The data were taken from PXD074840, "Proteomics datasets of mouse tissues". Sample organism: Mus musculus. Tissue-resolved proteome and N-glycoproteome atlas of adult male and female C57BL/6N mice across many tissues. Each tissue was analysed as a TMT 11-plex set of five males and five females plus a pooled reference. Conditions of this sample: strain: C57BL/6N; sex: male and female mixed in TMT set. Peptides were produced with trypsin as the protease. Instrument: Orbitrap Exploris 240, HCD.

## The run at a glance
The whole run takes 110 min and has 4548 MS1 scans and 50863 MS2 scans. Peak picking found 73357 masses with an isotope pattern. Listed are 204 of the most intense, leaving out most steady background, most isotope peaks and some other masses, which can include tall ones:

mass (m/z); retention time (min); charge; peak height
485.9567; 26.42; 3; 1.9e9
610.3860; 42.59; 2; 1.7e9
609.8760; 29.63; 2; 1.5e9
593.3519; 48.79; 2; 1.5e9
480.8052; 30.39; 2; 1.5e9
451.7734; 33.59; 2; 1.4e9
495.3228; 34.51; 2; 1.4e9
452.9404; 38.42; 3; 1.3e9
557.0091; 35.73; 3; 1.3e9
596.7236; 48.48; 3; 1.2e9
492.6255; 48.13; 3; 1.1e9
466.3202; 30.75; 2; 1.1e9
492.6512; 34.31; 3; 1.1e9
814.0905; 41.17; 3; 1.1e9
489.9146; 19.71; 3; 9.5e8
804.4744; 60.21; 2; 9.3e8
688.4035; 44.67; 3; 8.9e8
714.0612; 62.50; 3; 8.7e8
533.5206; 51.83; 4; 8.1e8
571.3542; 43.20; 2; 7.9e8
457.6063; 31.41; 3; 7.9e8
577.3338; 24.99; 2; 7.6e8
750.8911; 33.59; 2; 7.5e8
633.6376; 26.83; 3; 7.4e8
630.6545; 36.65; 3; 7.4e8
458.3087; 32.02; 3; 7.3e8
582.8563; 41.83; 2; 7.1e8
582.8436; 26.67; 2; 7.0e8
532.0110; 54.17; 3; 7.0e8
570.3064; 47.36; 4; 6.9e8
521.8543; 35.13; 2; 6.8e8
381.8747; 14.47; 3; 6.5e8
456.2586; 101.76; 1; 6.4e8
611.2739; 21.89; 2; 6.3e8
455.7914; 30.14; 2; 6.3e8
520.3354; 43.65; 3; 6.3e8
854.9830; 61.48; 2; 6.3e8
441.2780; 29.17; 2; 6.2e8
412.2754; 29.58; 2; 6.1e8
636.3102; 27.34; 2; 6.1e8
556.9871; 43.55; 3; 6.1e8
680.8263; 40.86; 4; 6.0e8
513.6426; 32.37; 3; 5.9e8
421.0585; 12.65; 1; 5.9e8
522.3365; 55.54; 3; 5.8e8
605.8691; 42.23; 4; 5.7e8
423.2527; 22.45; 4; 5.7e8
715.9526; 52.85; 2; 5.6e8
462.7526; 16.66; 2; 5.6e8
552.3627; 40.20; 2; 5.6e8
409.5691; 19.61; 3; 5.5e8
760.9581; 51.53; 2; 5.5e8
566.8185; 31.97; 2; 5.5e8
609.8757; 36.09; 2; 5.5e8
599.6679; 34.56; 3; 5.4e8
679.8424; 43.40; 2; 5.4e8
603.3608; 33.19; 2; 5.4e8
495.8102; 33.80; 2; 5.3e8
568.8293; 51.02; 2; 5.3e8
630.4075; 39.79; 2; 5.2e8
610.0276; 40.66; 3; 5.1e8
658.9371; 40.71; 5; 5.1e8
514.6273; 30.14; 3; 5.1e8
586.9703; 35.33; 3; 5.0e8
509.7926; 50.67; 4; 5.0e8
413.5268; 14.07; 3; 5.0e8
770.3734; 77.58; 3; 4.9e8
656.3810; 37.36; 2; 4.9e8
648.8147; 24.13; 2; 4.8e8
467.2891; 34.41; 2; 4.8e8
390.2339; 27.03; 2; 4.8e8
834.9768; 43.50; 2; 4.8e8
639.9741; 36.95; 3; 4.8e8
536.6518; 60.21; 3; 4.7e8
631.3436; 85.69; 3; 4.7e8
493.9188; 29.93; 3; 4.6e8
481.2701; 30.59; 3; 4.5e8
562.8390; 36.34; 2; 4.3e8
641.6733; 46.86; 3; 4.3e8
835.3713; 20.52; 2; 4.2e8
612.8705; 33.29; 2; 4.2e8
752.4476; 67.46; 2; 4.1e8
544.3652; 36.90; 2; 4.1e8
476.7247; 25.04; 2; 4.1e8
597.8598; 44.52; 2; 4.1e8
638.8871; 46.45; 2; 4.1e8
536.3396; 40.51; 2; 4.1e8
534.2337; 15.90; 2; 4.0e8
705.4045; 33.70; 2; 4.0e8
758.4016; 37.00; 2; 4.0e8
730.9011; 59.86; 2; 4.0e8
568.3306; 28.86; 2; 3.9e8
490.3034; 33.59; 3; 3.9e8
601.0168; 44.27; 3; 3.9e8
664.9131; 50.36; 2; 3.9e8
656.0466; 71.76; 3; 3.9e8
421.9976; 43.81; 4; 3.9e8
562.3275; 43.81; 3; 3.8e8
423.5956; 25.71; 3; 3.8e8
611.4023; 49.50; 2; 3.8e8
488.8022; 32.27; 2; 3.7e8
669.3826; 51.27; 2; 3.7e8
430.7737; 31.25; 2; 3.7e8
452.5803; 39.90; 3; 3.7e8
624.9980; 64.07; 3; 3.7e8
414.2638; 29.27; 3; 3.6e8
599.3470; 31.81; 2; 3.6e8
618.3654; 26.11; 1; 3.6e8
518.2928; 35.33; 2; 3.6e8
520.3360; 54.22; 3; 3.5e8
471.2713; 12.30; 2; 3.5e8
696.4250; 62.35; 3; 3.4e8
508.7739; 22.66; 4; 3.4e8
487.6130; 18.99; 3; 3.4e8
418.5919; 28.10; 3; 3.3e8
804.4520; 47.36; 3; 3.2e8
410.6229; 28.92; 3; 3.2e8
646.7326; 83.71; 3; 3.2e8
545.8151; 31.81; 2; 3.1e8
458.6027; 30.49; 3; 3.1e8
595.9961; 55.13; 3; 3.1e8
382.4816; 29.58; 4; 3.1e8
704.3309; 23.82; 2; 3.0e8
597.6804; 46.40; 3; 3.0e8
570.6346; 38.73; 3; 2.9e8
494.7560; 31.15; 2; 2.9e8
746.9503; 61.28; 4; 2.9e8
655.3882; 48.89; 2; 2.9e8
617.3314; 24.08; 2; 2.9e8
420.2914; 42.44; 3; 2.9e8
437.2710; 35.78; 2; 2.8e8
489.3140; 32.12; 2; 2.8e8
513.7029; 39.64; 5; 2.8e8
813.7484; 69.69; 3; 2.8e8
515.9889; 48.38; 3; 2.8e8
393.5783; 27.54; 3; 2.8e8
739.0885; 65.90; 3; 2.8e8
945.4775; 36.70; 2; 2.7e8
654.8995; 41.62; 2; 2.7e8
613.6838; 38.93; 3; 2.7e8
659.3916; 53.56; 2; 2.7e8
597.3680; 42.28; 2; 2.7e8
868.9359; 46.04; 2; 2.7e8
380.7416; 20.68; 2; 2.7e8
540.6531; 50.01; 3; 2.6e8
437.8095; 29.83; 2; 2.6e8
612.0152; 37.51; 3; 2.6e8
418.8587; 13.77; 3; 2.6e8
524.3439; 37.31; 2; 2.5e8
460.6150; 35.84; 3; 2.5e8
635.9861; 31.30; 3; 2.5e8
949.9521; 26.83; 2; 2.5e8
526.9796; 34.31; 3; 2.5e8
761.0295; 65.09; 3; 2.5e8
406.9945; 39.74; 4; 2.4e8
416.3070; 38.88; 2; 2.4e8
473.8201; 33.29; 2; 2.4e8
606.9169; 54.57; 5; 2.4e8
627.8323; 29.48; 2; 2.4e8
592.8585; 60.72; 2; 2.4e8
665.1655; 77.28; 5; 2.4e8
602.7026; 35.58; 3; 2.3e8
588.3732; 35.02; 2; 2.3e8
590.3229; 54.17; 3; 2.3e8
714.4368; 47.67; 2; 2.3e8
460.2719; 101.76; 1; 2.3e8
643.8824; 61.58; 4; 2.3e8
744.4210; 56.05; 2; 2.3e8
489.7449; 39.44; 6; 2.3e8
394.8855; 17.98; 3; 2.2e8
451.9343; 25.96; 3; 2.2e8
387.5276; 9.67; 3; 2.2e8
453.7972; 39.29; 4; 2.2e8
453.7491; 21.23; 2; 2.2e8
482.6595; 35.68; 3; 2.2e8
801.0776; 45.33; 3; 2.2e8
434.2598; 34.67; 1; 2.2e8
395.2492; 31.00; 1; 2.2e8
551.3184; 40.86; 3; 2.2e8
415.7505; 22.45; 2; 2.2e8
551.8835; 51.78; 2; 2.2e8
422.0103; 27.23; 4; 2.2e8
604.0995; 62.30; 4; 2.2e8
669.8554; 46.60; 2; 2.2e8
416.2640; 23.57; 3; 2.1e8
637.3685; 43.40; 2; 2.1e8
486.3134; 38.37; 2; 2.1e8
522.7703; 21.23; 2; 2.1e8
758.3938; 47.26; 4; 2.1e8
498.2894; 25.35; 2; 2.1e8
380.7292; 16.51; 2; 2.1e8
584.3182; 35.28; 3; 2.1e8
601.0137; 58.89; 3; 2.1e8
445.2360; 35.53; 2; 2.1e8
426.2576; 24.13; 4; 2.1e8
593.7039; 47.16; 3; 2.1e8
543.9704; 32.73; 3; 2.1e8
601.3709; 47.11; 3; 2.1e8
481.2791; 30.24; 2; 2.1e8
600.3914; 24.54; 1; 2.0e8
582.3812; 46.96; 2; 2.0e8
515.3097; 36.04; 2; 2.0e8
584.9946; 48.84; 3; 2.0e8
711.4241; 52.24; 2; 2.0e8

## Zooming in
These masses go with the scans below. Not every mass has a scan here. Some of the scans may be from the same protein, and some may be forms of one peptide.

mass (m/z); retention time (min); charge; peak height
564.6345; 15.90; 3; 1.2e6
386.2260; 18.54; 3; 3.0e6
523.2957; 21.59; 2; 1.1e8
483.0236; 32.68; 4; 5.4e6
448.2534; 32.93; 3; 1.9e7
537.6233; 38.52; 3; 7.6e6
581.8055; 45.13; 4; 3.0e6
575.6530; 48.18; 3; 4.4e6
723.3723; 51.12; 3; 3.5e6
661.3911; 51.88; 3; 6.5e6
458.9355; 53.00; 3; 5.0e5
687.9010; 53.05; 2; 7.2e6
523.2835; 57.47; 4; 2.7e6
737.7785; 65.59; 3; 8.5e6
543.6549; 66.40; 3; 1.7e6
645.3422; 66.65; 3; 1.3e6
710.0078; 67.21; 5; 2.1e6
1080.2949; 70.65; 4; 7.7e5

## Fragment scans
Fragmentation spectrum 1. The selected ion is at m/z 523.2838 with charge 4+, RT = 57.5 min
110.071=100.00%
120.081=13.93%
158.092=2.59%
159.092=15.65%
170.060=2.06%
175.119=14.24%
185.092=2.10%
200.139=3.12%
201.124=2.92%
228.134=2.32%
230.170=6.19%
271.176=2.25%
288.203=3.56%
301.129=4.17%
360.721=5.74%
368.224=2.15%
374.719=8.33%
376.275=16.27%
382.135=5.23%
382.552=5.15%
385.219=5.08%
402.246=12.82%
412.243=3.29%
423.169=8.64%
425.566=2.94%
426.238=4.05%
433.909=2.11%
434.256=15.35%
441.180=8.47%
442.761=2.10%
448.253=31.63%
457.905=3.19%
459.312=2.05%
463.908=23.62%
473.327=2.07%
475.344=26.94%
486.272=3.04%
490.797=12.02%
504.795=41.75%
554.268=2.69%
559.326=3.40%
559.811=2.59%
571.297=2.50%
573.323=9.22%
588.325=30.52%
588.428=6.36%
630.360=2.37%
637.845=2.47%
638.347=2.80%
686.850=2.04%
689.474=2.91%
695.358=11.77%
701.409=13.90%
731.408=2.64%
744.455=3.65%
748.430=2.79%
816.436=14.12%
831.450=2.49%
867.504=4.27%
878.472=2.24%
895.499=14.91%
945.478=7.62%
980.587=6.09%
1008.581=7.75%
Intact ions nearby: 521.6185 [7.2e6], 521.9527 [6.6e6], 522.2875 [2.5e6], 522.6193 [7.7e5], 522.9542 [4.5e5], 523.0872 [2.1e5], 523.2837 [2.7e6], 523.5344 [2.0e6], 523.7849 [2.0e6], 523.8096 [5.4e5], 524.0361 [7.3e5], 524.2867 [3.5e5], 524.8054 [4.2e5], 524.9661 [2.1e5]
Annotation:
- y1 +R, 175.119
- y2 +I, 288.203
- y3 +N, 402.246
- y4 +W, 588.325
- y5 +I, 701.409
- y6 +D, 816.436
- y7 +E, 945.478
- b4, 748.430
- b4 2+, 374.719
- b5 +F, 895.499
- b5 2+, 448.253
- b6 +I, 1008.581
- b6 2+, 504.795
- b7 2+ +H, 573.323
- b7 3+, 382.552
- b8 2+ +E, 637.845
- b8 3+, 425.566
- b9 2+ +D, 695.358
- b9 3+, 463.908
- y1-NH3, 158.092
- y2-NH3, 271.176
- y3-NH3, 385.219
- y4-NH3, 571.297
- b3-NH3, 630.360
- b4-NH3, 731.408
- b5-NH3, 878.472
- b9-NH3 2+, 686.850
- a5, 867.504
- a6, 980.587
- int NI-CO, 200.139
- int NI, 228.134
- int WN, 301.129
- int HED, 382.135
- Imm-H, 110.071
- Imm-F, 120.081
- Imm-W, 159.092
- tag ion, 230.170
- b8 2+ 13C, 638.347
Best match: [+229.1629]-RFNTFIHEDIWNIR
Est. probability: 99%
Other contenders: n/a
Protein: Ribonuclease 4 (Rnase4, Q9JJH1)

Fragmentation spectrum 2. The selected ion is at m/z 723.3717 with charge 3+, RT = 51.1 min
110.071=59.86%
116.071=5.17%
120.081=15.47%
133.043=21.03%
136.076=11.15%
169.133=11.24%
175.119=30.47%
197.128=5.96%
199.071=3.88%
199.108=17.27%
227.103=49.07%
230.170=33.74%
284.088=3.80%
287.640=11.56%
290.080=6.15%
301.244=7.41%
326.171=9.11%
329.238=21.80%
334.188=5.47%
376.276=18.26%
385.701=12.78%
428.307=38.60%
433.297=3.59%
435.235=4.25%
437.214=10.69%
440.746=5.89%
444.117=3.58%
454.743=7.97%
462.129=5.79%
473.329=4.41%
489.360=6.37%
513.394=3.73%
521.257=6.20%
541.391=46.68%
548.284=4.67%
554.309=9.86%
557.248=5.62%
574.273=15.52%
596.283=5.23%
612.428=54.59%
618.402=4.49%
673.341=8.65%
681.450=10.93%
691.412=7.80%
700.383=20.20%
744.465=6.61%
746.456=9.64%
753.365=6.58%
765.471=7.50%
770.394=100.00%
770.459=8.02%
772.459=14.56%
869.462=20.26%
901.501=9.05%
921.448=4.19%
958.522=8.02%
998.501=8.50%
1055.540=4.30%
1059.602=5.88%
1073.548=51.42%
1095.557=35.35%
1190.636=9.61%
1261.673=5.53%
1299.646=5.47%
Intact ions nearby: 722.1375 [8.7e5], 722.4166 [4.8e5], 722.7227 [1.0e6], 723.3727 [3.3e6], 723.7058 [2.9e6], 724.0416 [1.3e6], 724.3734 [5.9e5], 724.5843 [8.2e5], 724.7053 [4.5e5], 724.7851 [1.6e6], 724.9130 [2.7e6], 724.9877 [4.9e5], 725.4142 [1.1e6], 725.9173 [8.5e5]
Annotation:
- y1 +R, 175.119
- y3 +FD, 437.214
- y4 +H, 574.273
- y4 2+, 287.640
- y5 +V, 673.341
- y6 +P, 770.394
- y6 2+, 385.701
- y7 +V, 869.462
- y7 2+, 435.235
- y8 +E, 998.501
- y9 +P, 1095.557
- y9 2+, 548.284
- b1 +[+229.1629]-V, 329.238
- b2 +V, 428.307
- b3 +I, 541.391
- b4 +A, 612.428
- b5 +C[+57.0215], 772.459
- b6 +E, 901.501
- b7 +G, 958.522
- b8 +D, 1073.548
- b10 +PE, 1299.646
- y4-NH3, 557.248
- y6-NH3, 753.365
- b8-H2O, 1055.540
- a1, 301.244
- a3, 513.394
- a5, 744.465
- int VP-CO, 169.133
- int VP, 197.128
- int PE-CO, 199.108
- int PE, 227.103
- int C[+57.0215]E, 290.080
- int PEV, 326.171
- int PVH, 334.188
- int C[+57.0215]EGD, 462.129
- int PVHFD, 596.283
- Imm-H, 110.071
- Imm-F, 120.081
- Imm-C(cam), 133.043
- tag ion, 230.170
Best match: [+229.1629]-VVIAC[+57.0215]EGDPEVPVHFDR
Est. probability: 99%
Other contenders: n/a
Protein: Ribonuclease 4 (Rnase4, Q9JJH1)

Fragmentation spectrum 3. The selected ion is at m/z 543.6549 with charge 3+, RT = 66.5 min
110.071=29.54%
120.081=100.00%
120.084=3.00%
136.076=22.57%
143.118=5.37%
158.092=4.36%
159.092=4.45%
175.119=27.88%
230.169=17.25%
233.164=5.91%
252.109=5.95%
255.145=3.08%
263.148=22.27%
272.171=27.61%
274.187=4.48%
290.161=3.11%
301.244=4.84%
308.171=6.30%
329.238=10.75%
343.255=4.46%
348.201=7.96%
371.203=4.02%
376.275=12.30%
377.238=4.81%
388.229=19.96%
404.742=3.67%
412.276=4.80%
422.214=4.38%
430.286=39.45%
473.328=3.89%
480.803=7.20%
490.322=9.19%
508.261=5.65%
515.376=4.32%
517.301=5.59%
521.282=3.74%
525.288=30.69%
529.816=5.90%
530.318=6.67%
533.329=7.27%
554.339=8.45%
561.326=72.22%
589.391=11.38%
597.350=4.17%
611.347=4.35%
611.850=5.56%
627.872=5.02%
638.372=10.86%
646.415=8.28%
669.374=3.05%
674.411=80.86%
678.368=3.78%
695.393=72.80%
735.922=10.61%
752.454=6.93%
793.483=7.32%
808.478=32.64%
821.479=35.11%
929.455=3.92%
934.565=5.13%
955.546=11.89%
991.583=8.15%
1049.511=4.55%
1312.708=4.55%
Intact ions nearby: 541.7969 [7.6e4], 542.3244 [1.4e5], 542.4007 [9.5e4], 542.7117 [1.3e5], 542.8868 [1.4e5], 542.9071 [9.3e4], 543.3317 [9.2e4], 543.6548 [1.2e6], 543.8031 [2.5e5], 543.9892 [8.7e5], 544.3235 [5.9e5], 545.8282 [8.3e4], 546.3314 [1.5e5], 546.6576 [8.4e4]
Annotation:
- y1 +R, 175.119
- y2 +V, 274.187
- y3 +N, 388.229
- y4 +H, 525.288
- y4 2+, 263.148
- y5 +L, 638.372
- y6 +G, 695.393
- y6 2+, 348.201
- y7 +L, 808.478
- y7 2+, 404.742
- y8 +F, 955.546
- b1 +[+229.1629]-V, 329.238
- b2 +T, 430.286
- b3 +M, 561.326
- b4 +L, 674.411
- b5 +F, 821.479
- b6 +L, 934.565
- b7 +G, 991.583
- y1-NH3, 158.092
- y3-NH3, 371.203
- y4-NH3, 508.261
- y6-NH3, 678.368
- b2-H2O, 412.276
- a1, 301.244
- a3, 533.329
- a4, 646.415
- a5, 793.483
- int HN, 252.109
- int GLH, 308.171
- int GLHN, 422.214
- Imm-H, 110.071
- Imm-F, 120.081
- tag ion, 230.169
Best match: [+229.1629]-VTMLFLGLHNVR
Est. probability: 99%
Other contenders: n/a
Protein: Aspartate--tRNA ligase, cytoplasmic (Dars1, Q922B2)

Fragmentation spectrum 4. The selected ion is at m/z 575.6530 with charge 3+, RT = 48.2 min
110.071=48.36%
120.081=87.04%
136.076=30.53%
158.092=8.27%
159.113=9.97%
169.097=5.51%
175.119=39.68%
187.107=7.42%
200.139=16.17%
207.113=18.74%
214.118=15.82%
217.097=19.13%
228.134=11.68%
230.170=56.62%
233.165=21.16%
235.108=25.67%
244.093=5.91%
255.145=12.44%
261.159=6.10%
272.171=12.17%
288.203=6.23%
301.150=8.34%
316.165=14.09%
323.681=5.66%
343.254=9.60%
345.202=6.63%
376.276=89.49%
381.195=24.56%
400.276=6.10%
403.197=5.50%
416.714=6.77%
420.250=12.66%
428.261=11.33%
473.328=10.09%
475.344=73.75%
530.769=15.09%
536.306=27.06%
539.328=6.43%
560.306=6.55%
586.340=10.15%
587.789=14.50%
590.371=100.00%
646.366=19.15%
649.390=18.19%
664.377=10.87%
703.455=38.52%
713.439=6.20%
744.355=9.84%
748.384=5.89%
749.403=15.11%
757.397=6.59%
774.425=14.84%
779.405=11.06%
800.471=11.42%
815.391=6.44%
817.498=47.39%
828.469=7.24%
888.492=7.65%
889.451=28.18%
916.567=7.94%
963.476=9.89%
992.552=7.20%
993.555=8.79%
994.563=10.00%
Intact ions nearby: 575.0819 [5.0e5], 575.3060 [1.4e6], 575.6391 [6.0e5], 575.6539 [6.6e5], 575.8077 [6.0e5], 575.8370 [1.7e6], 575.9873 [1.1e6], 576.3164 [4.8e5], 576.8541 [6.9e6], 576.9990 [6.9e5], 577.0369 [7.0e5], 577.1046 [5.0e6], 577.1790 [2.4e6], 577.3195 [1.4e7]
Annotation:
- y1 +K[+229.1629], 376.276
- y2 +C[+57.0215], 536.306
- y3 +L, 649.390
- b2 +[+229.1629]-GI, 400.276
- b3 +C[+57.0215], 560.306
- b5 +ST, 748.384
- b7 +TN, 963.476
- tag ion, 230.170
Best match: [+229.1629]-GIC[+57.0215]STTNILC[+57.0215]K[+229.1629]
Est. probability: 90%
Other contenders: n/a
Protein: Ribonuclease 4 (Rnase4, Q9JJH1)

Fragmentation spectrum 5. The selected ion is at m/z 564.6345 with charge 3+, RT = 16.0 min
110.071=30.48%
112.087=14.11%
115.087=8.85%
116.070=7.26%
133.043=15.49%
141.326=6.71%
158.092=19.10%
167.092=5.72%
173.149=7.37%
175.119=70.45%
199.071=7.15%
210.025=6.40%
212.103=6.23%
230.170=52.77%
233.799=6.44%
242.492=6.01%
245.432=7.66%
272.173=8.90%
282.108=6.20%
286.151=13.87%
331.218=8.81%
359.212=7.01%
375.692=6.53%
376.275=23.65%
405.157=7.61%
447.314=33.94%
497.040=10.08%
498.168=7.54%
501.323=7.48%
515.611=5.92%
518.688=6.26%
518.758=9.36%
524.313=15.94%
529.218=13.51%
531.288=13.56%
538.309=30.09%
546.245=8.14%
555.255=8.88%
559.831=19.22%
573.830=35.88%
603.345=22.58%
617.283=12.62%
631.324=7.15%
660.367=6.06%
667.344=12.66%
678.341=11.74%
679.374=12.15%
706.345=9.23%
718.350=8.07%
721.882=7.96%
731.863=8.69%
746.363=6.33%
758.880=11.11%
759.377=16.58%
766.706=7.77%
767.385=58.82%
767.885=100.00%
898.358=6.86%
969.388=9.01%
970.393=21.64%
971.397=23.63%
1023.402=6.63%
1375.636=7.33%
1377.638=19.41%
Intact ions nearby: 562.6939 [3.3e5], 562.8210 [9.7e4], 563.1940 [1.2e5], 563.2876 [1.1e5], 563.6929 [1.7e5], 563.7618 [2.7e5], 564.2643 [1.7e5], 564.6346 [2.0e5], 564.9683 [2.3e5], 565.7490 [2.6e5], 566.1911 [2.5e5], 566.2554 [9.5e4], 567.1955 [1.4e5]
Annotation:
- y1 +R, 175.119
- y4 +PNC[+57.0215], 546.245
- y5 +A, 617.283
- y7 2+ +SK[+229.1629], 531.288
- y10 2+ +TGN, 667.344
- b1 +[+229.1629]-E, 359.212
- b4 +TGN, 631.324
- b5 +S, 718.350
- b6 2+ +K[+229.1629], 538.309
- b7 2+ +A, 573.830
- b9 2+ +PN, 679.374
- y1-NH3, 158.092
- y4-NH3, 529.218
- a1, 331.218
- Imm-R-NH3, 112.087
- Imm-C(cam), 133.043
- tag ion, 230.170
Best match: [+229.1629]-ETGNSK[+229.1629]APNC[+57.0215]R
Est. probability: 99%
Other contenders: n/a
Protein: Ribonuclease 4 (Rnase4, Q9JJH1)

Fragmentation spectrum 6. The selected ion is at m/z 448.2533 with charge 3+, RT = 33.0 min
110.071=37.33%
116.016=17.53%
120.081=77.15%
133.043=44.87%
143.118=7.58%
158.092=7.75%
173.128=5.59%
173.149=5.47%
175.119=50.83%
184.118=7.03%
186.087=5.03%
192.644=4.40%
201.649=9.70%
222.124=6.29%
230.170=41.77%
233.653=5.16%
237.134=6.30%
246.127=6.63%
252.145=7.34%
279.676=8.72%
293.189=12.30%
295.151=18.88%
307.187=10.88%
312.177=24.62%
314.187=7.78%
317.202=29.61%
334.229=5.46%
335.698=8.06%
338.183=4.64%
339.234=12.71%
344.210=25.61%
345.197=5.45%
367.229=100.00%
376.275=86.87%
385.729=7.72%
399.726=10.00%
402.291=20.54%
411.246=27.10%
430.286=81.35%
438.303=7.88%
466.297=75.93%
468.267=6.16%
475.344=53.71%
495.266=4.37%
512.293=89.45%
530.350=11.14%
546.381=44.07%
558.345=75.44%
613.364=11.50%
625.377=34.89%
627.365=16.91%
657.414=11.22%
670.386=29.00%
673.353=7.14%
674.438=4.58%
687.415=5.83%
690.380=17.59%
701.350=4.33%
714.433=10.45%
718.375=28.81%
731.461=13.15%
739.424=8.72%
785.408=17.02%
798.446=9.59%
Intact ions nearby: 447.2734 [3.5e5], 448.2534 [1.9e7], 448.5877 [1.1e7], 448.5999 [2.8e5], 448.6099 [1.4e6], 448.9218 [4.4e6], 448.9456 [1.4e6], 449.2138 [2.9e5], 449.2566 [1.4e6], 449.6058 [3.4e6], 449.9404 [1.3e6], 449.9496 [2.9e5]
Annotation:
- y1 +R, 175.119
- y2 +H, 312.177
- y3 +V, 411.246
- y4 +T, 512.293
- y5 +L, 625.377
- y6 +C[+57.0215], 785.408
- b1 +[+229.1629]-S, 317.202
- b2 +I, 430.286
- b3 +Q, 558.345
- b4 +C[+57.0215], 718.375
- y1-NH3, 158.092
- y2-NH3, 295.151
- y4-NH3, 495.266
- b4-NH3, 701.350
- a2, 402.291
- a3, 530.350
- a4, 690.380
- int TVH, 338.183
- Imm-H, 110.071
- Imm-C(cam), 133.043
- tag ion, 230.170
Best match: [+229.1629]-SIQC[+57.0215]LTVHR
Est. probability: 99%
Other contenders: n/a
Protein: WD repeat-containing protein 1 (Wdr1, O88342)
Probably co-isolated: [+229.1629]-HVFGQAVK[+229.1629] (3+, m/z 448.61): y1 376.275, b2 466.297, y2 475.344, y3 546.381, b3 613.364, b4 670.386, y4 674.438, y5 731.461, b5 798.446

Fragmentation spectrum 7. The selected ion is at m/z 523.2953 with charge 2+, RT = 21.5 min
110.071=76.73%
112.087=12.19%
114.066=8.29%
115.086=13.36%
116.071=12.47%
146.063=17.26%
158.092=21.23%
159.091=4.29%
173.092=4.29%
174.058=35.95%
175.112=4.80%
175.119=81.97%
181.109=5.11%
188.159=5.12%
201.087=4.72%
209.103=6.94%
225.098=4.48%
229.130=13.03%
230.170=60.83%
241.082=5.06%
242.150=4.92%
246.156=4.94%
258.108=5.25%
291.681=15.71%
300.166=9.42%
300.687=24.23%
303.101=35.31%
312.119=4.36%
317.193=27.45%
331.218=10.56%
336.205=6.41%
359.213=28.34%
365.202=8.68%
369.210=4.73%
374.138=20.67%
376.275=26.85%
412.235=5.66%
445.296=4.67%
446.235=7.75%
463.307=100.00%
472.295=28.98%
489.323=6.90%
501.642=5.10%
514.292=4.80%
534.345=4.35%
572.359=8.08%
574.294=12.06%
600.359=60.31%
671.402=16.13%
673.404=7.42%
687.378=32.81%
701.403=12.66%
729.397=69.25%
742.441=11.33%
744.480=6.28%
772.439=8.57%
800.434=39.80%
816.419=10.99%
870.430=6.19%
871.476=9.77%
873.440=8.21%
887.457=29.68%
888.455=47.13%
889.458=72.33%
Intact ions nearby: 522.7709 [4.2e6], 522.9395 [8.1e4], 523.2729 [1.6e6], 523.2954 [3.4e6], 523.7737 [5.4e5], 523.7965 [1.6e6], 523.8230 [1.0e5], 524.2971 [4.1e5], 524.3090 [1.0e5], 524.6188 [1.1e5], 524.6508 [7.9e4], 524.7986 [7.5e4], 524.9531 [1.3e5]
Annotation:
- y1 +R, 175.119
- y2 +A, 246.156
- y3 +A, 317.193
- y4 +E, 446.235
- y5 +Q, 574.294
- y6 +L, 687.378
- b1 +[+229.1629]-E, 359.213
- b2 +L, 472.295
- b3 +Q, 600.359
- b4 +E, 729.397
- b5 +A, 800.434
- b6 +A, 871.476
- y1-NH3, 158.092
- y2-NH3, 229.130
- y3-NH3, 300.166
- a1, 331.218
- a3, 572.359
- a4, 701.403
- a5, 772.439
- parent-H2O 2+, 514.292
- Imm-R-NH3, 112.087
- tag ion, 230.170
Best match: [+229.1629]-ELQEAAR
Est. probability: 99%
Other contenders: n/a
Protein: Drebrin-like protein (Dbnl, Q62418)

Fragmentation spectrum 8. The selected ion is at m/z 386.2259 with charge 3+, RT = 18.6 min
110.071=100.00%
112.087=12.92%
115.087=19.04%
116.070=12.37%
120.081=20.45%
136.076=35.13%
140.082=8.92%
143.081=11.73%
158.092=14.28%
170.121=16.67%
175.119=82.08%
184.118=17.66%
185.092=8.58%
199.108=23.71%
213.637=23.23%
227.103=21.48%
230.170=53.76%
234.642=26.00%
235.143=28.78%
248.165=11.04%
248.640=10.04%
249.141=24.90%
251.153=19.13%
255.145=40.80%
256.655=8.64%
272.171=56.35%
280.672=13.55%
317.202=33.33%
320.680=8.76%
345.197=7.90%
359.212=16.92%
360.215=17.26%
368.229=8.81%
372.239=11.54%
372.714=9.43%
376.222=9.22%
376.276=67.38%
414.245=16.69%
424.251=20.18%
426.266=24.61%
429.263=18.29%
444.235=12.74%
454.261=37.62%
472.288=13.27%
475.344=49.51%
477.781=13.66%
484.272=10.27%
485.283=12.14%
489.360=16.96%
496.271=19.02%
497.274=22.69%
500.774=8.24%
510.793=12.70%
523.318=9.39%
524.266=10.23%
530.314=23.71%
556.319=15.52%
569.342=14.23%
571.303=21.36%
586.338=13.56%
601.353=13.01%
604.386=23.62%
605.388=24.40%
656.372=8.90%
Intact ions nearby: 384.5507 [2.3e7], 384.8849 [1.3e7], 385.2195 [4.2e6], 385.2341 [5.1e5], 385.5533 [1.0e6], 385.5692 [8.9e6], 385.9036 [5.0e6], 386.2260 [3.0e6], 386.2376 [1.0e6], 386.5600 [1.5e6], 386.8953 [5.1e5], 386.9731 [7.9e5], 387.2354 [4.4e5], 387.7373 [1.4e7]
Annotation:
- y1 +R, 175.119
- y4 +SPL, 472.288
- y5 +P, 569.342
- y6 +S, 656.372
- b1 +[+229.1629]-D, 345.197
- b2 2+ +R, 251.153
- y1-NH3, 158.092
- y3-NH3, 368.229
- b2-NH3, 484.272
- b3-NH3, 571.303
- a1, 317.202
- Imm-R-NH3, 112.087
- tag ion, 230.170
Best match: [+229.1629]-DRSPSPLR
Est. probability: 95%
Other contenders: n/a
Protein: Calcium-regulated heat stable protein 1 (Carhsp1, Q9CR86)

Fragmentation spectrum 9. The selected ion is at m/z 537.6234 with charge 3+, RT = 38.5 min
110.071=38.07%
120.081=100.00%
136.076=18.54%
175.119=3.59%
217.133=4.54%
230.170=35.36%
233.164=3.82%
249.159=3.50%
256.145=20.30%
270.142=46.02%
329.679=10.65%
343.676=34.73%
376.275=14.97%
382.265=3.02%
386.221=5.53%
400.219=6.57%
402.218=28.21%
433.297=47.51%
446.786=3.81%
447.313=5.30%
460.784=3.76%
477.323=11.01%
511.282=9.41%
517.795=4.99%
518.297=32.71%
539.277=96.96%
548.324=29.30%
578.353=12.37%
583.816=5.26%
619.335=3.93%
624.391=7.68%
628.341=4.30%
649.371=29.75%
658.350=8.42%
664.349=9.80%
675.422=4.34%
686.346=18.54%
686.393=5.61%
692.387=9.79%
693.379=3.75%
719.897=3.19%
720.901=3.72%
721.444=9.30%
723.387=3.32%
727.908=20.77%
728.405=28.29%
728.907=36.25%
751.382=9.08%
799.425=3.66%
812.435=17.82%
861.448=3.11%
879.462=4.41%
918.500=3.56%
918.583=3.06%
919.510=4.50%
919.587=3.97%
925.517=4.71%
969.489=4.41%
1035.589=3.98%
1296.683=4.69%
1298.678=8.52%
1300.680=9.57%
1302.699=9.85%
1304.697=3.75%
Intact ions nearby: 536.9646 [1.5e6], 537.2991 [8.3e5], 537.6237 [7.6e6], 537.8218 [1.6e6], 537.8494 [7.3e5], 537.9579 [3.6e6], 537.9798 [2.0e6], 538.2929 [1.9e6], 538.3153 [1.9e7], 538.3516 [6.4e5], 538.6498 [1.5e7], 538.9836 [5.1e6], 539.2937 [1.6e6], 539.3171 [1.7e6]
Annotation:
- y1 +K[+229.1629], 376.275
- y2 +G, 433.297
- y3 +N[+0.9840], 548.324
- y4 +T, 649.371
- y5 +Y, 812.435
- y6 +L, 925.517
- b2 +[+229.1629]-GD, 402.218
- b3 +H, 539.277
- b3 2+, 270.142
- b4 +F, 686.346
- b4 2+, 343.676
- b5 +L, 799.425
- b5 2+, 400.219
- a3, 511.282
- a4, 658.350
- Imm-H, 110.071
- Imm-F, 120.081
- Imm-Y, 136.076
- tag ion, 230.170
Best match: [+229.1629]-GDHFLYTN[+0.9840]GK[+229.1629]
Est. probability: 99%
Other contenders: n/a
Protein: WD repeat-containing protein 1 (Wdr1, O88342)

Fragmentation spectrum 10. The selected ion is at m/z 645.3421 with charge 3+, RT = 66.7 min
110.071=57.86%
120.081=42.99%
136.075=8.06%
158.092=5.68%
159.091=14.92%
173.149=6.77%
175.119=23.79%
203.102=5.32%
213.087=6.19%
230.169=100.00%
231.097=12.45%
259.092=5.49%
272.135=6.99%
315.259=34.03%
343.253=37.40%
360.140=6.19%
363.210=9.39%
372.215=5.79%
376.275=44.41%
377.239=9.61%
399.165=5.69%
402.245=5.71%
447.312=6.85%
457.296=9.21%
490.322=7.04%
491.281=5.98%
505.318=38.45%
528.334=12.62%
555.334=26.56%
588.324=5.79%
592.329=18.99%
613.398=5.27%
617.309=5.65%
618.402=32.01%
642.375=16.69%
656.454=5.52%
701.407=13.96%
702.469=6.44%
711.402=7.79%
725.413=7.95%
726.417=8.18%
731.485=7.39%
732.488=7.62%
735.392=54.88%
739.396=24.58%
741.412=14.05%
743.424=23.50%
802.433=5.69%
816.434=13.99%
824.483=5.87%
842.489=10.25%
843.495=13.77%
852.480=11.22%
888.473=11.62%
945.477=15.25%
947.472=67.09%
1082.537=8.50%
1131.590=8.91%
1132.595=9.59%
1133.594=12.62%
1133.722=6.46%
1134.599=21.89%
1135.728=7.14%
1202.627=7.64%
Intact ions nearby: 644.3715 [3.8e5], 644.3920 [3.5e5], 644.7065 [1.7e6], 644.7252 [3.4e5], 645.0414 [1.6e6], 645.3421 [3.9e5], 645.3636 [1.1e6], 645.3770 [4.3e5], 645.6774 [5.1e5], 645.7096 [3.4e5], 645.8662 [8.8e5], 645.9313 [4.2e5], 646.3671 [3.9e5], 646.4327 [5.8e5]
Against scan 1, the neutral mass is about 156.10 Da lighter. Shared peaks include scan 1's y1, y3, y4, y5, y6 and y7. Moved by the same mass, divided by the ion's charge: that scan's b4 to 592.329 (b3 here), b5 to 739.396 (b4 here), b6 to 852.480 (b5 here), b9 2+ to 617.309 (b8 2+ here).
Annotation:
- y1 +R, 175.119
- y3 +NI, 402.245
- y4 +W, 588.324
- y5 +I, 701.407
- y6 +D, 816.434
- y7 +E, 945.477
- y8 +H, 1082.537
- b1 +[+229.1629]-F, 377.239
- b2 +N, 491.281
- b3 +T, 592.329
- b4 +F, 739.396
- b5 +I, 852.480
- b8 2+ +HED, 617.309
- y1-NH3, 158.092
- a4, 711.402
- a5, 824.483
- Imm-H, 110.071
- Imm-F, 120.081
- Imm-W, 159.091
- tag ion, 230.169
Best match: [+229.1629]-FNTFIHEDIWNIR
Est. probability: 99%
Other contenders: n/a
Protein: Ribonuclease 4 (Rnase4, Q9JJH1)
Probably co-isolated: [+229.1629]-NLANTVTEEILEK[+229.1629] (3+, m/z 644.71): y1 376.275, b2 457.296, y2 505.318, b3 528.334, y3 618.402, b4 642.375, y4 731.485, b5 743.424, b6 842.489

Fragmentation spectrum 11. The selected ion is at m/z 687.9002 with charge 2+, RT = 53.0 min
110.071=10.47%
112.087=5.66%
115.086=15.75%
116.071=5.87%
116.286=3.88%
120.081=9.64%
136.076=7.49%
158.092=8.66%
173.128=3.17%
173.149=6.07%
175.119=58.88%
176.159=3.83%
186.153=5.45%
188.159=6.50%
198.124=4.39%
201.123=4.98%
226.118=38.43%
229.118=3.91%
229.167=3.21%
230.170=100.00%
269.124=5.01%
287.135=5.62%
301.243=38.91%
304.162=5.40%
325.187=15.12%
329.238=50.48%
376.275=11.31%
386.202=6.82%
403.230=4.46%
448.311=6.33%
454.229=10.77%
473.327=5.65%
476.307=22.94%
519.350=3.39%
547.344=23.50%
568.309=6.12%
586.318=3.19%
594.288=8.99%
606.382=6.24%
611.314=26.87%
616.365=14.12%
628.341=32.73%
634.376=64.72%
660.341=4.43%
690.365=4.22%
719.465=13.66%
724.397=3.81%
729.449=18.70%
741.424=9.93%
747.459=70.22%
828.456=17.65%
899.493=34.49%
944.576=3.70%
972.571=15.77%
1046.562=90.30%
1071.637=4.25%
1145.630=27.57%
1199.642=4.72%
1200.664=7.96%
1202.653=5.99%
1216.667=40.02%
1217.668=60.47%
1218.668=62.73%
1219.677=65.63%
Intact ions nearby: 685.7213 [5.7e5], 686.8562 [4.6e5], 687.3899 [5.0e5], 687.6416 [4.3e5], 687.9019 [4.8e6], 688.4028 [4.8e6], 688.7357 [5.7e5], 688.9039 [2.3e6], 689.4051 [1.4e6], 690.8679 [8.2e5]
Annotation:
- y1 +R, 175.119
- y2 +E, 304.162
- y3 +V, 403.230
- y5 +PQ, 628.341
- y6 +L, 741.424
- y7 +S, 828.456
- y8 +A, 899.493
- y9 +F, 1046.562
- b1 +[+229.1629]-V, 329.238
- b2 +F, 476.307
- b3 +A, 547.344
- b4 +S, 634.376
- b5 +L, 747.459
- b7 +PQ, 972.571
- b8 +V, 1071.637
- y1-NH3, 158.092
- y2-NH3, 287.135
- y3-NH3, 386.202
- y5-NH3, 611.314
- y6-NH3, 724.397
- b4-H2O, 616.365
- b5-H2O, 729.449
- a1, 301.243
- a2, 448.311
- a3, 519.350
- a4, 606.382
- a5, 719.465
- a7, 944.576
- int SL-CO, 173.128
- int PQ-CO, 198.124
- int SL, 201.123
- int PQ, 226.118
- int VE, 229.118
- int PQV, 325.187
- int PQVE, 454.229
- Imm-R-NH3, 112.087
- Imm-F, 120.081
- tag ion, 230.170
Best match: [+229.1629]-VFASLPQVER
Est. probability: 99%
Other contenders: n/a
Protein: WD repeat-containing protein 1 (Wdr1, O88342)

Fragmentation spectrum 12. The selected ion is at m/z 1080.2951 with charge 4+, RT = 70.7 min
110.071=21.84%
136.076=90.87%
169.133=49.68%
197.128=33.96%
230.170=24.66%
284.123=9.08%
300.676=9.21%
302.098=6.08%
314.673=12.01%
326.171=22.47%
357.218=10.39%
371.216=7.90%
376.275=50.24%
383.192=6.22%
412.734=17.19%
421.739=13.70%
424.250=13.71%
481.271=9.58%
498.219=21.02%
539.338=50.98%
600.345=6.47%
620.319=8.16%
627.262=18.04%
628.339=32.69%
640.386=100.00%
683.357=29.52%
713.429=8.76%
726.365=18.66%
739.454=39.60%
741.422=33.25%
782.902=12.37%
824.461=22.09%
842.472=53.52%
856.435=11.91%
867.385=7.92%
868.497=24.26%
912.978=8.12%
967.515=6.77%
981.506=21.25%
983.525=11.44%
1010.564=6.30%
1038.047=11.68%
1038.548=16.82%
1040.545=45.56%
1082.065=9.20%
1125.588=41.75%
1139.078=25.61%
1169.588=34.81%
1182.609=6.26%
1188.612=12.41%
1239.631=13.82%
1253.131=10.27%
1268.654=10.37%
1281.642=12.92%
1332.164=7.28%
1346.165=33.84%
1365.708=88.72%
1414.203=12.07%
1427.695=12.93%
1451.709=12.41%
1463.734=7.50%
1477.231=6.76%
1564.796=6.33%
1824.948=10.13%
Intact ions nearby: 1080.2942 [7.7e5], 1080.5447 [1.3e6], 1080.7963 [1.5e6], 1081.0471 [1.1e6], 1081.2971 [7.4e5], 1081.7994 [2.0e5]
Annotation:
- y1 +K[+229.1629], 376.275
- y2 +Y, 539.338
- y3 +T, 640.386
- y4 +V, 739.454
- y5 +E, 868.497
- y6 +D, 983.525
- y7 +G, 1040.545
- y8 +E, 1169.588
- y9 +V, 1268.654
- y10 +P, 1365.708
- y10 2+, 683.357
- b2 +[+229.1629]-GH, 424.250
- b3 +G, 481.271
- b4 +F, 628.339
- b4 2+, 314.673
- b5 +I, 741.422
- b5 2+, 371.216
- b6 +T, 842.472
- b6 2+, 421.739
- b8 +PA, 1010.564
- b9 +D, 1125.588
- b10 +G, 1182.609
- b11 +G, 1239.631
- b11 2+, 620.319
- b13 +PD, 1451.709
- b13 2+, 726.365
- b14 +I, 1564.796
- b14 2+, 782.902
- b15 2+ +F, 856.435
- b16 +L, 1824.948
- b16 2+, 912.978
- b17 2+ +H, 981.506
- b18 2+ +I, 1038.047
- b20 2+ +SD, 1139.078
- b21 2+ +V, 1188.612
- b22 2+ +E, 1253.131
- b23 2+ +G, 1281.642
- b24 2+ +E, 1346.165
- b25 2+ +Y, 1427.695
- b26 2+ +V, 1477.231
- b6-H2O, 824.461
- b6-H2O 2+, 412.734
- a4, 600.345
- a5, 713.429
- int VP-CO, 169.133
- int VP, 197.128
- int PAD, 284.123
- int EGD, 302.098
- int PDI, 326.171
- int GPDI, 383.192
- int PVEGD, 498.219
- int PVEGDE, 627.262
- Imm-H, 110.071
- Imm-Y, 136.076
- tag ion, 230.170
- b18 2+ 13C, 1038.548
Best match: [+229.1629]-GHGFITPADGGPDIFLHISDVEGEYVPVEGDEVTYK[+229.1629]
Est. probability: 99%
Other contenders: n/a
Protein: Calcium-regulated heat stable protein 1 (Carhsp1, Q9CR86)

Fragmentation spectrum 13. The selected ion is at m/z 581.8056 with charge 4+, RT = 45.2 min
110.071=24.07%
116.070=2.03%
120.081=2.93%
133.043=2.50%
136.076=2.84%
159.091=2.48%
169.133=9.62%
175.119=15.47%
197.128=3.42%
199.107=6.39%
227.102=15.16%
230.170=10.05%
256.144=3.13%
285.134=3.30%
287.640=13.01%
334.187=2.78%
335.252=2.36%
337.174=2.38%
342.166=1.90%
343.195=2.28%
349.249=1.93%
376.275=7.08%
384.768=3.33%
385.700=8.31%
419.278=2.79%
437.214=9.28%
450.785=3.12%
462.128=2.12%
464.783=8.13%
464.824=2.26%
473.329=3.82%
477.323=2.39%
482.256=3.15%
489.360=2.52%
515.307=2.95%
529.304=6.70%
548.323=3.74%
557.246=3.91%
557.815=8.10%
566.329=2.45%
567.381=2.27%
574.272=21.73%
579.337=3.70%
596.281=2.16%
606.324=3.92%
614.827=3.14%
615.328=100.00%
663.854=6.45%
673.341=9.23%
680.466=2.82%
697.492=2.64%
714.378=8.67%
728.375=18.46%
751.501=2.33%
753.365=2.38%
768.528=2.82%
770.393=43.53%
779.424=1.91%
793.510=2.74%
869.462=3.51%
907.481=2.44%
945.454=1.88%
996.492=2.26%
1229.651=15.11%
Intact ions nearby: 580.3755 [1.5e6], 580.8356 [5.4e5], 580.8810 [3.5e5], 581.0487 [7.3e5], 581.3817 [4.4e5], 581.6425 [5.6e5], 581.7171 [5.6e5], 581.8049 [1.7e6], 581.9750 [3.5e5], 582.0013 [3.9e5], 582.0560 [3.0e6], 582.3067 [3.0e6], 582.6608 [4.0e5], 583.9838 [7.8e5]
Against scan 2, this peptide measures about 156.10 Da heavier. Shared peaks include that scan's y1, y3, y4, y4 2+, y5, y6, y6 2+ and y7. Moved by the same mass: scan 2's b3 to 697.492 (b4 here), b4 to 768.528 (b5 here), b8 to 1229.651 (b9 here).
Annotation:
- y1 +R, 175.119
- y3 +FD, 437.214
- y4 +H, 574.272
- y4 2+, 287.640
- y5 +V, 673.341
- y5 2+, 337.174
- y6 +P, 770.393
- y6 2+, 385.700
- y7 +V, 869.462
- b4, 697.492
- b4 2+, 349.249
- b5 +A, 768.528
- b5 2+, 384.768
- b6 2+ +C[+57.0215], 464.783
- b7 2+ +E, 529.304
- b8 2+ +G, 557.815
- b9 +D, 1229.651
- b9 2+, 615.328
- b10 2+ +P, 663.854
- b11 2+ +E, 728.375
- y4-NH3, 557.246
- y6-NH3, 753.365
- b3-NH3, 567.381
- b4-NH3, 680.466
- b5-NH3, 751.501
- b9-H2O 2+, 606.324
- int VP-CO, 169.133
- int VP, 197.128
- int PE-CO, 199.107
- int PE, 227.102
- int HF, 285.134
- int PVH, 334.187
- int C[+57.0215]EGD, 462.128
- int PVHFD, 596.281
- Imm-H, 110.071
- Imm-F, 120.081
- Imm-C(cam), 133.043
- tag ion, 230.170
Best match: [+229.1629]-RVVIAC[+57.0215]EGDPEVPVHFDR
Est. probability: 99%
Other contenders: n/a
Protein: Ribonuclease 4 (Rnase4, Q9JJH1)

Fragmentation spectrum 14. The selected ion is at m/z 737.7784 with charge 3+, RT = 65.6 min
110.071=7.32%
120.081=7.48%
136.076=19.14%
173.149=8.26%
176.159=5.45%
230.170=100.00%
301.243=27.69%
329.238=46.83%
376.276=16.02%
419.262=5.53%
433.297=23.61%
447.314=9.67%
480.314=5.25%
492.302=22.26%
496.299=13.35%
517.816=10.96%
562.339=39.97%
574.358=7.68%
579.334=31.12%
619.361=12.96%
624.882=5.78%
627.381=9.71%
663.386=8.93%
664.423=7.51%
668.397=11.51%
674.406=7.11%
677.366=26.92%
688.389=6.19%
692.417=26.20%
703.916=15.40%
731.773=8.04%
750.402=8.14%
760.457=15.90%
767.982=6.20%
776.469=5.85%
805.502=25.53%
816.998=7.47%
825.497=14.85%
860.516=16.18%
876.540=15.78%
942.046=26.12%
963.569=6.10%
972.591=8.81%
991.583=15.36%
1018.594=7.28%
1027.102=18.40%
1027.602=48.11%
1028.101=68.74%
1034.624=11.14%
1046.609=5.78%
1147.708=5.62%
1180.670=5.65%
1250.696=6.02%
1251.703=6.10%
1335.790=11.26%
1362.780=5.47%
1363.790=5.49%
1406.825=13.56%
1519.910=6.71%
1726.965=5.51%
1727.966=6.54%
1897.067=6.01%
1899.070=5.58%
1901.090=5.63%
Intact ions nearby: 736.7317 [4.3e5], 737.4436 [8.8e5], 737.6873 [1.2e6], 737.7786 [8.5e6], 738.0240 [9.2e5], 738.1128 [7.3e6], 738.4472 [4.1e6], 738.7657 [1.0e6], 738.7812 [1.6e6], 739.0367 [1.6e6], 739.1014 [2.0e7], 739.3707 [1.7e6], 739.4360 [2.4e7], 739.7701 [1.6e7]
Annotation:
- y1 +K[+229.1629], 376.276
- y2 +G, 433.297
- y3 +E, 562.339
- y4 +D, 677.366
- y5 +K[+229.1629], 1034.624
- y5 2+, 517.816
- y6 +L, 1147.708
- y6 2+, 574.358
- y7 2+ +T, 624.882
- y8 +S, 1335.790
- y8 2+, 668.397
- y9 +A, 1406.825
- y9 2+, 703.916
- y10 +L, 1519.910
- y10 2+, 760.457
- y11 2+ +I, 816.998
- y12 2+ +S, 860.516
- y13 2+ +Y, 942.046
- b1 +[+229.1629]-V, 329.238
- b2 +Y, 492.302
- b3 +S, 579.334
- b4 +I, 692.417
- b5 +L, 805.502
- b6 +A, 876.540
- b7 +S, 963.569
- b10 2+ +TLK[+229.1629], 767.982
- b11 2+ +D, 825.497
- b4-H2O, 674.406
- b8-H2O, 1046.609
- a1, 301.243
- a4, 664.423
- parent-H2O 3+, 731.773
- Imm-Y, 136.076
- tag ion, 230.170
Best match: [+229.1629]-VYSILASTLK[+229.1629]DEGK[+229.1629]
Est. probability: 99%
Other contenders: n/a
Protein: WD repeat-containing protein 1 (Wdr1, O88342)

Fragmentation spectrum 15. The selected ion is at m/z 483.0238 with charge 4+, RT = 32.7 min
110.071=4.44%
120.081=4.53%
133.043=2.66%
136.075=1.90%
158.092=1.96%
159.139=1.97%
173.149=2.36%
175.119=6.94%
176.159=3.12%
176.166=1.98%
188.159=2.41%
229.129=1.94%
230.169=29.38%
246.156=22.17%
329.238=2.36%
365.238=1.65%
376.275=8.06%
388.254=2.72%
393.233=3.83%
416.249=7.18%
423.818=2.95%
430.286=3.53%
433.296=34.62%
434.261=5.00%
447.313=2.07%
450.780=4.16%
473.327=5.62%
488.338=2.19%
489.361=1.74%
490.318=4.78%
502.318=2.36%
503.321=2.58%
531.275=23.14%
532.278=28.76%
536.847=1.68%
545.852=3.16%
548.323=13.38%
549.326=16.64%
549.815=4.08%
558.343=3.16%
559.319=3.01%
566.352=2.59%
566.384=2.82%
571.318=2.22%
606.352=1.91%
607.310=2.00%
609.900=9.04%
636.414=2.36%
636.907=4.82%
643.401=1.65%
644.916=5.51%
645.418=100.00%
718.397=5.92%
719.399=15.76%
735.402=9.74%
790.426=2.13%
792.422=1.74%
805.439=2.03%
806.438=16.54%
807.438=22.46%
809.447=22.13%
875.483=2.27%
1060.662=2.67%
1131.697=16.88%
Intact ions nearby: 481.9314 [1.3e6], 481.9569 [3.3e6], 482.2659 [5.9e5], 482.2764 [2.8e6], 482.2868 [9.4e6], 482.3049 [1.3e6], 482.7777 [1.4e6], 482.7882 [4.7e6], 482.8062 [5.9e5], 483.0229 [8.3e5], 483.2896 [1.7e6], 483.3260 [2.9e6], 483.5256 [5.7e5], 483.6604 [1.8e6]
Annotation:
- y1 +K[+229.1629], 376.275
- y2 +G, 433.296
- y3 +G, 490.318
- y8 2+, 549.815
- y9 2+ +L, 606.352
- b2 +[+229.1629]-SI, 430.286
- b3 +Q, 558.343
- Imm-H, 110.071
- Imm-C(cam), 133.043
- tag ion, 230.169
Best match: [+229.1629]-SIQC[+57.0215]LTVHRN[+0.9840]GGK[+229.1629]
Est. probability: 85%
Other contenders: n/a
Protein: WD repeat-containing protein 1 (Wdr1, O88342)

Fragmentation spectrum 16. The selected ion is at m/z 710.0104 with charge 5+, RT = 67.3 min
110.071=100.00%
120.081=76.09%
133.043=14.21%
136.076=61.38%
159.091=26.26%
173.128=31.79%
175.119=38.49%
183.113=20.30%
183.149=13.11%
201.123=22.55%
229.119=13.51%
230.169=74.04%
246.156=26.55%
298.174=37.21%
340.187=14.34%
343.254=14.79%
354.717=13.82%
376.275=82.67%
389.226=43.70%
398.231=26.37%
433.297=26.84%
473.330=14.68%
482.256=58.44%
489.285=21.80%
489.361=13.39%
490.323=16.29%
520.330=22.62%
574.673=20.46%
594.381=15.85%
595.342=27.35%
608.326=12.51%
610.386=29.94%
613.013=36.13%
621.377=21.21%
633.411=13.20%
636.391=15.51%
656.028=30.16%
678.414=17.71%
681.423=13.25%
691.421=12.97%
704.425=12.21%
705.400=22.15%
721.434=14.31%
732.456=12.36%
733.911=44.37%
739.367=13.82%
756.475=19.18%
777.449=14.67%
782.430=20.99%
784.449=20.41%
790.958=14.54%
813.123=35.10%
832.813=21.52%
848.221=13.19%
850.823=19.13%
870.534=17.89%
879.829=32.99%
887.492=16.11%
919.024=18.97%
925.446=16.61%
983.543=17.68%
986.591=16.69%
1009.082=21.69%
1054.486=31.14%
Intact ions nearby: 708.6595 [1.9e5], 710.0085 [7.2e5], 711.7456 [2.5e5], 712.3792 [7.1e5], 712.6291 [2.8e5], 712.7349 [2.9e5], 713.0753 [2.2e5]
Annotation:
- y1 +R, 175.119
- y9 2+, 756.475
- y11 2+ +LD, 870.534
- y13 2+ +NY, 1009.082
- y17 3+, 813.123
- y18 3+ +L, 850.823
- y19 3+ +S, 879.829
- b2 +[+229.1629]-DH, 482.256
- b3 +L, 595.342
- b3 2+, 298.174
- b4 2+ +L, 354.717
- b5 2+ +S, 398.231
- b5-H2O, 777.449
- b5-H2O 2+, 389.226
- b7-H2O 2+, 489.285
- Imm-H, 110.071
- Imm-Y, 136.076
- tag ion, 230.169
Best match: [+229.1629]-DHLLSISLSGYINYLDK[+229.1629]NNPSK[+229.1629]PLR with an M+1 precursor
Est. probability: 90%
Other contenders: n/a
Protein: WD repeat-containing protein 1 (Wdr1, O88342)

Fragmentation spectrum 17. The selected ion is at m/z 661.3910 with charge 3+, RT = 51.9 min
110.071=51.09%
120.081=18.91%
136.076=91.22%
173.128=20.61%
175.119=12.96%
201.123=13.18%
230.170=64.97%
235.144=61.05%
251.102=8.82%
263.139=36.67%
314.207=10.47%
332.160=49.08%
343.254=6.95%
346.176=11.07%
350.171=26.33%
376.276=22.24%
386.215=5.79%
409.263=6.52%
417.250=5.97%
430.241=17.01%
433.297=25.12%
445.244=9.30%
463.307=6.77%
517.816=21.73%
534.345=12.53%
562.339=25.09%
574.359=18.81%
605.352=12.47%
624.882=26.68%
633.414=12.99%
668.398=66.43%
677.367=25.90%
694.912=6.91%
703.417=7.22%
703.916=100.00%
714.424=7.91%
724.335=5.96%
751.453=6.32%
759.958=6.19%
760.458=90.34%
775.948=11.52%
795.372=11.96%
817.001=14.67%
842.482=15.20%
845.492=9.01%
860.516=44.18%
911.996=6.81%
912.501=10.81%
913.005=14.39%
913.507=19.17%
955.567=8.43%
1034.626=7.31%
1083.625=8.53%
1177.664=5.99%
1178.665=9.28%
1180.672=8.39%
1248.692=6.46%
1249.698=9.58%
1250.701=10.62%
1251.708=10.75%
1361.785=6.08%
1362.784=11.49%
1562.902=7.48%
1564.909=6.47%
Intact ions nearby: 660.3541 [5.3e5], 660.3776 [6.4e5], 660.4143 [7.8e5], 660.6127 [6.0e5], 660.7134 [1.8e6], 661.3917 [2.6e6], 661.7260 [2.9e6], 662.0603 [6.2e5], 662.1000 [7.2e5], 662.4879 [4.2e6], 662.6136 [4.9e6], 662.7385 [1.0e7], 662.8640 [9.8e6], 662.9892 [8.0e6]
Relative to scan 14, this peptide measures about 229.16 Da lighter. Recurring here: scan 14's y5 2+, y6 2+, y7 2+, y8 2+, y9 2+, y10 2+, y11 2+ and y12 2+. Moved by the same mass: scan 14's b2 to 263.139, b3 to 350.171.
Annotation:
- y1 +K[+229.1629], 376.276
- y2 +G, 433.297
- y3 +E, 562.339
- y4 +D, 677.367
- y5 +K[+229.1629], 1034.626
- y5 2+, 517.816
- y6 2+ +L, 574.359
- y7 2+ +T, 624.882
- y8 2+ +S, 668.398
- y9 2+ +A, 703.916
- y10 2+ +L, 760.458
- y11 2+ +I, 817.001
- y12 2+ +S, 860.516
- b2 +VY, 263.139
- b3 +S, 350.171
- y9-H2O 2+, 694.912
- y10-H2O 2+, 751.453
- b3-H2O, 332.160
- b4-H2O, 445.244
- a2, 235.144
- int SI-CO, 173.128
- int SI, 201.123
- int YS, 251.102
- int SIL, 314.207
- Imm-Y, 136.076
- tag ion, 230.170
Best match: VYSILASTLK[+229.1629]DEGK[+229.1629]
Est. probability: 99%
Other contenders: n/a
Protein: WD repeat-containing protein 1 (Wdr1, O88342)

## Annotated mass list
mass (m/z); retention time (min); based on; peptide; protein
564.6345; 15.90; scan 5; [+229.1629]-ETGNSK[+229.1629]APNC[+57.0215]R; Rnase4
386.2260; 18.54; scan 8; [+229.1629]-DRSPSPLR; Carhsp1
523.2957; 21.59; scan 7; [+229.1629]-ELQEAAR; Dbnl
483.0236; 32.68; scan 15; [+229.1629]-SIQC[+57.0215]LTVHRN[+0.9840]GGK[+229.1629]; Wdr1
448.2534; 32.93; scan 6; [+229.1629]-SIQC[+57.0215]LTVHR; Wdr1
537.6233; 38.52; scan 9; [+229.1629]-GDHFLYTN[+0.9840]GK[+229.1629]; Wdr1
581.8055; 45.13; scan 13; [+229.1629]-RVVIAC[+57.0215]EGDPEVPVHFDR; Rnase4
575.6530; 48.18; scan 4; [+229.1629]-GIC[+57.0215]STTNILC[+57.0215]K[+229.1629]; Rnase4
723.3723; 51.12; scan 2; [+229.1629]-VVIAC[+57.0215]EGDPEVPVHFDR; Rnase4
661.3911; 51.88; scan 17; VYSILASTLK[+229.1629]DEGK[+229.1629]; Wdr1
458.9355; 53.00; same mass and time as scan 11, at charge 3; [+229.1629]-VFASLPQVER; Wdr1
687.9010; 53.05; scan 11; [+229.1629]-VFASLPQVER; Wdr1
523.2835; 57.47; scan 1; [+229.1629]-RFNTFIHEDIWNIR; Rnase4
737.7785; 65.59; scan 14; [+229.1629]-VYSILASTLK[+229.1629]DEGK[+229.1629]; Wdr1
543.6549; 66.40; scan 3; [+229.1629]-VTMLFLGLHNVR; Dars1
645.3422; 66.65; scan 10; [+229.1629]-FNTFIHEDIWNIR; Rnase4
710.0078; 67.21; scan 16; [+229.1629]-DHLLSISLSGYINYLDK[+229.1629]NNPSK[+229.1629]PLR with an M+1 precursor; Wdr1
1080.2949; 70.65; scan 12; [+229.1629]-GHGFITPADGGPDIFLHISDVEGEYVPVEGDEVTYK[+229.1629]; Carhsp1

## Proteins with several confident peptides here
- Scans 1, 2, 4, 5, 10 and 13: 6 peptides of Ribonuclease 4 (Rnase4, Q9JJH1). These scans cover residues 70-94, 112-122 and 131-148 of its 148 residues.
- Scans 6, 9, 11, 14, 15, 16 and 17: 6 peptides of WD repeat-containing protein 1 (Wdr1, O88342). These scans cover residues 8-17, 29-38, 290-314, 322-334 and 471-484 of its 606 residues.
- Scans 8 and 12: 2 peptides of Calcium-regulated heat stable protein 1 (Carhsp1, Q9CR86). These scans cover residues 29-36 and 76-111 of its 148 residues.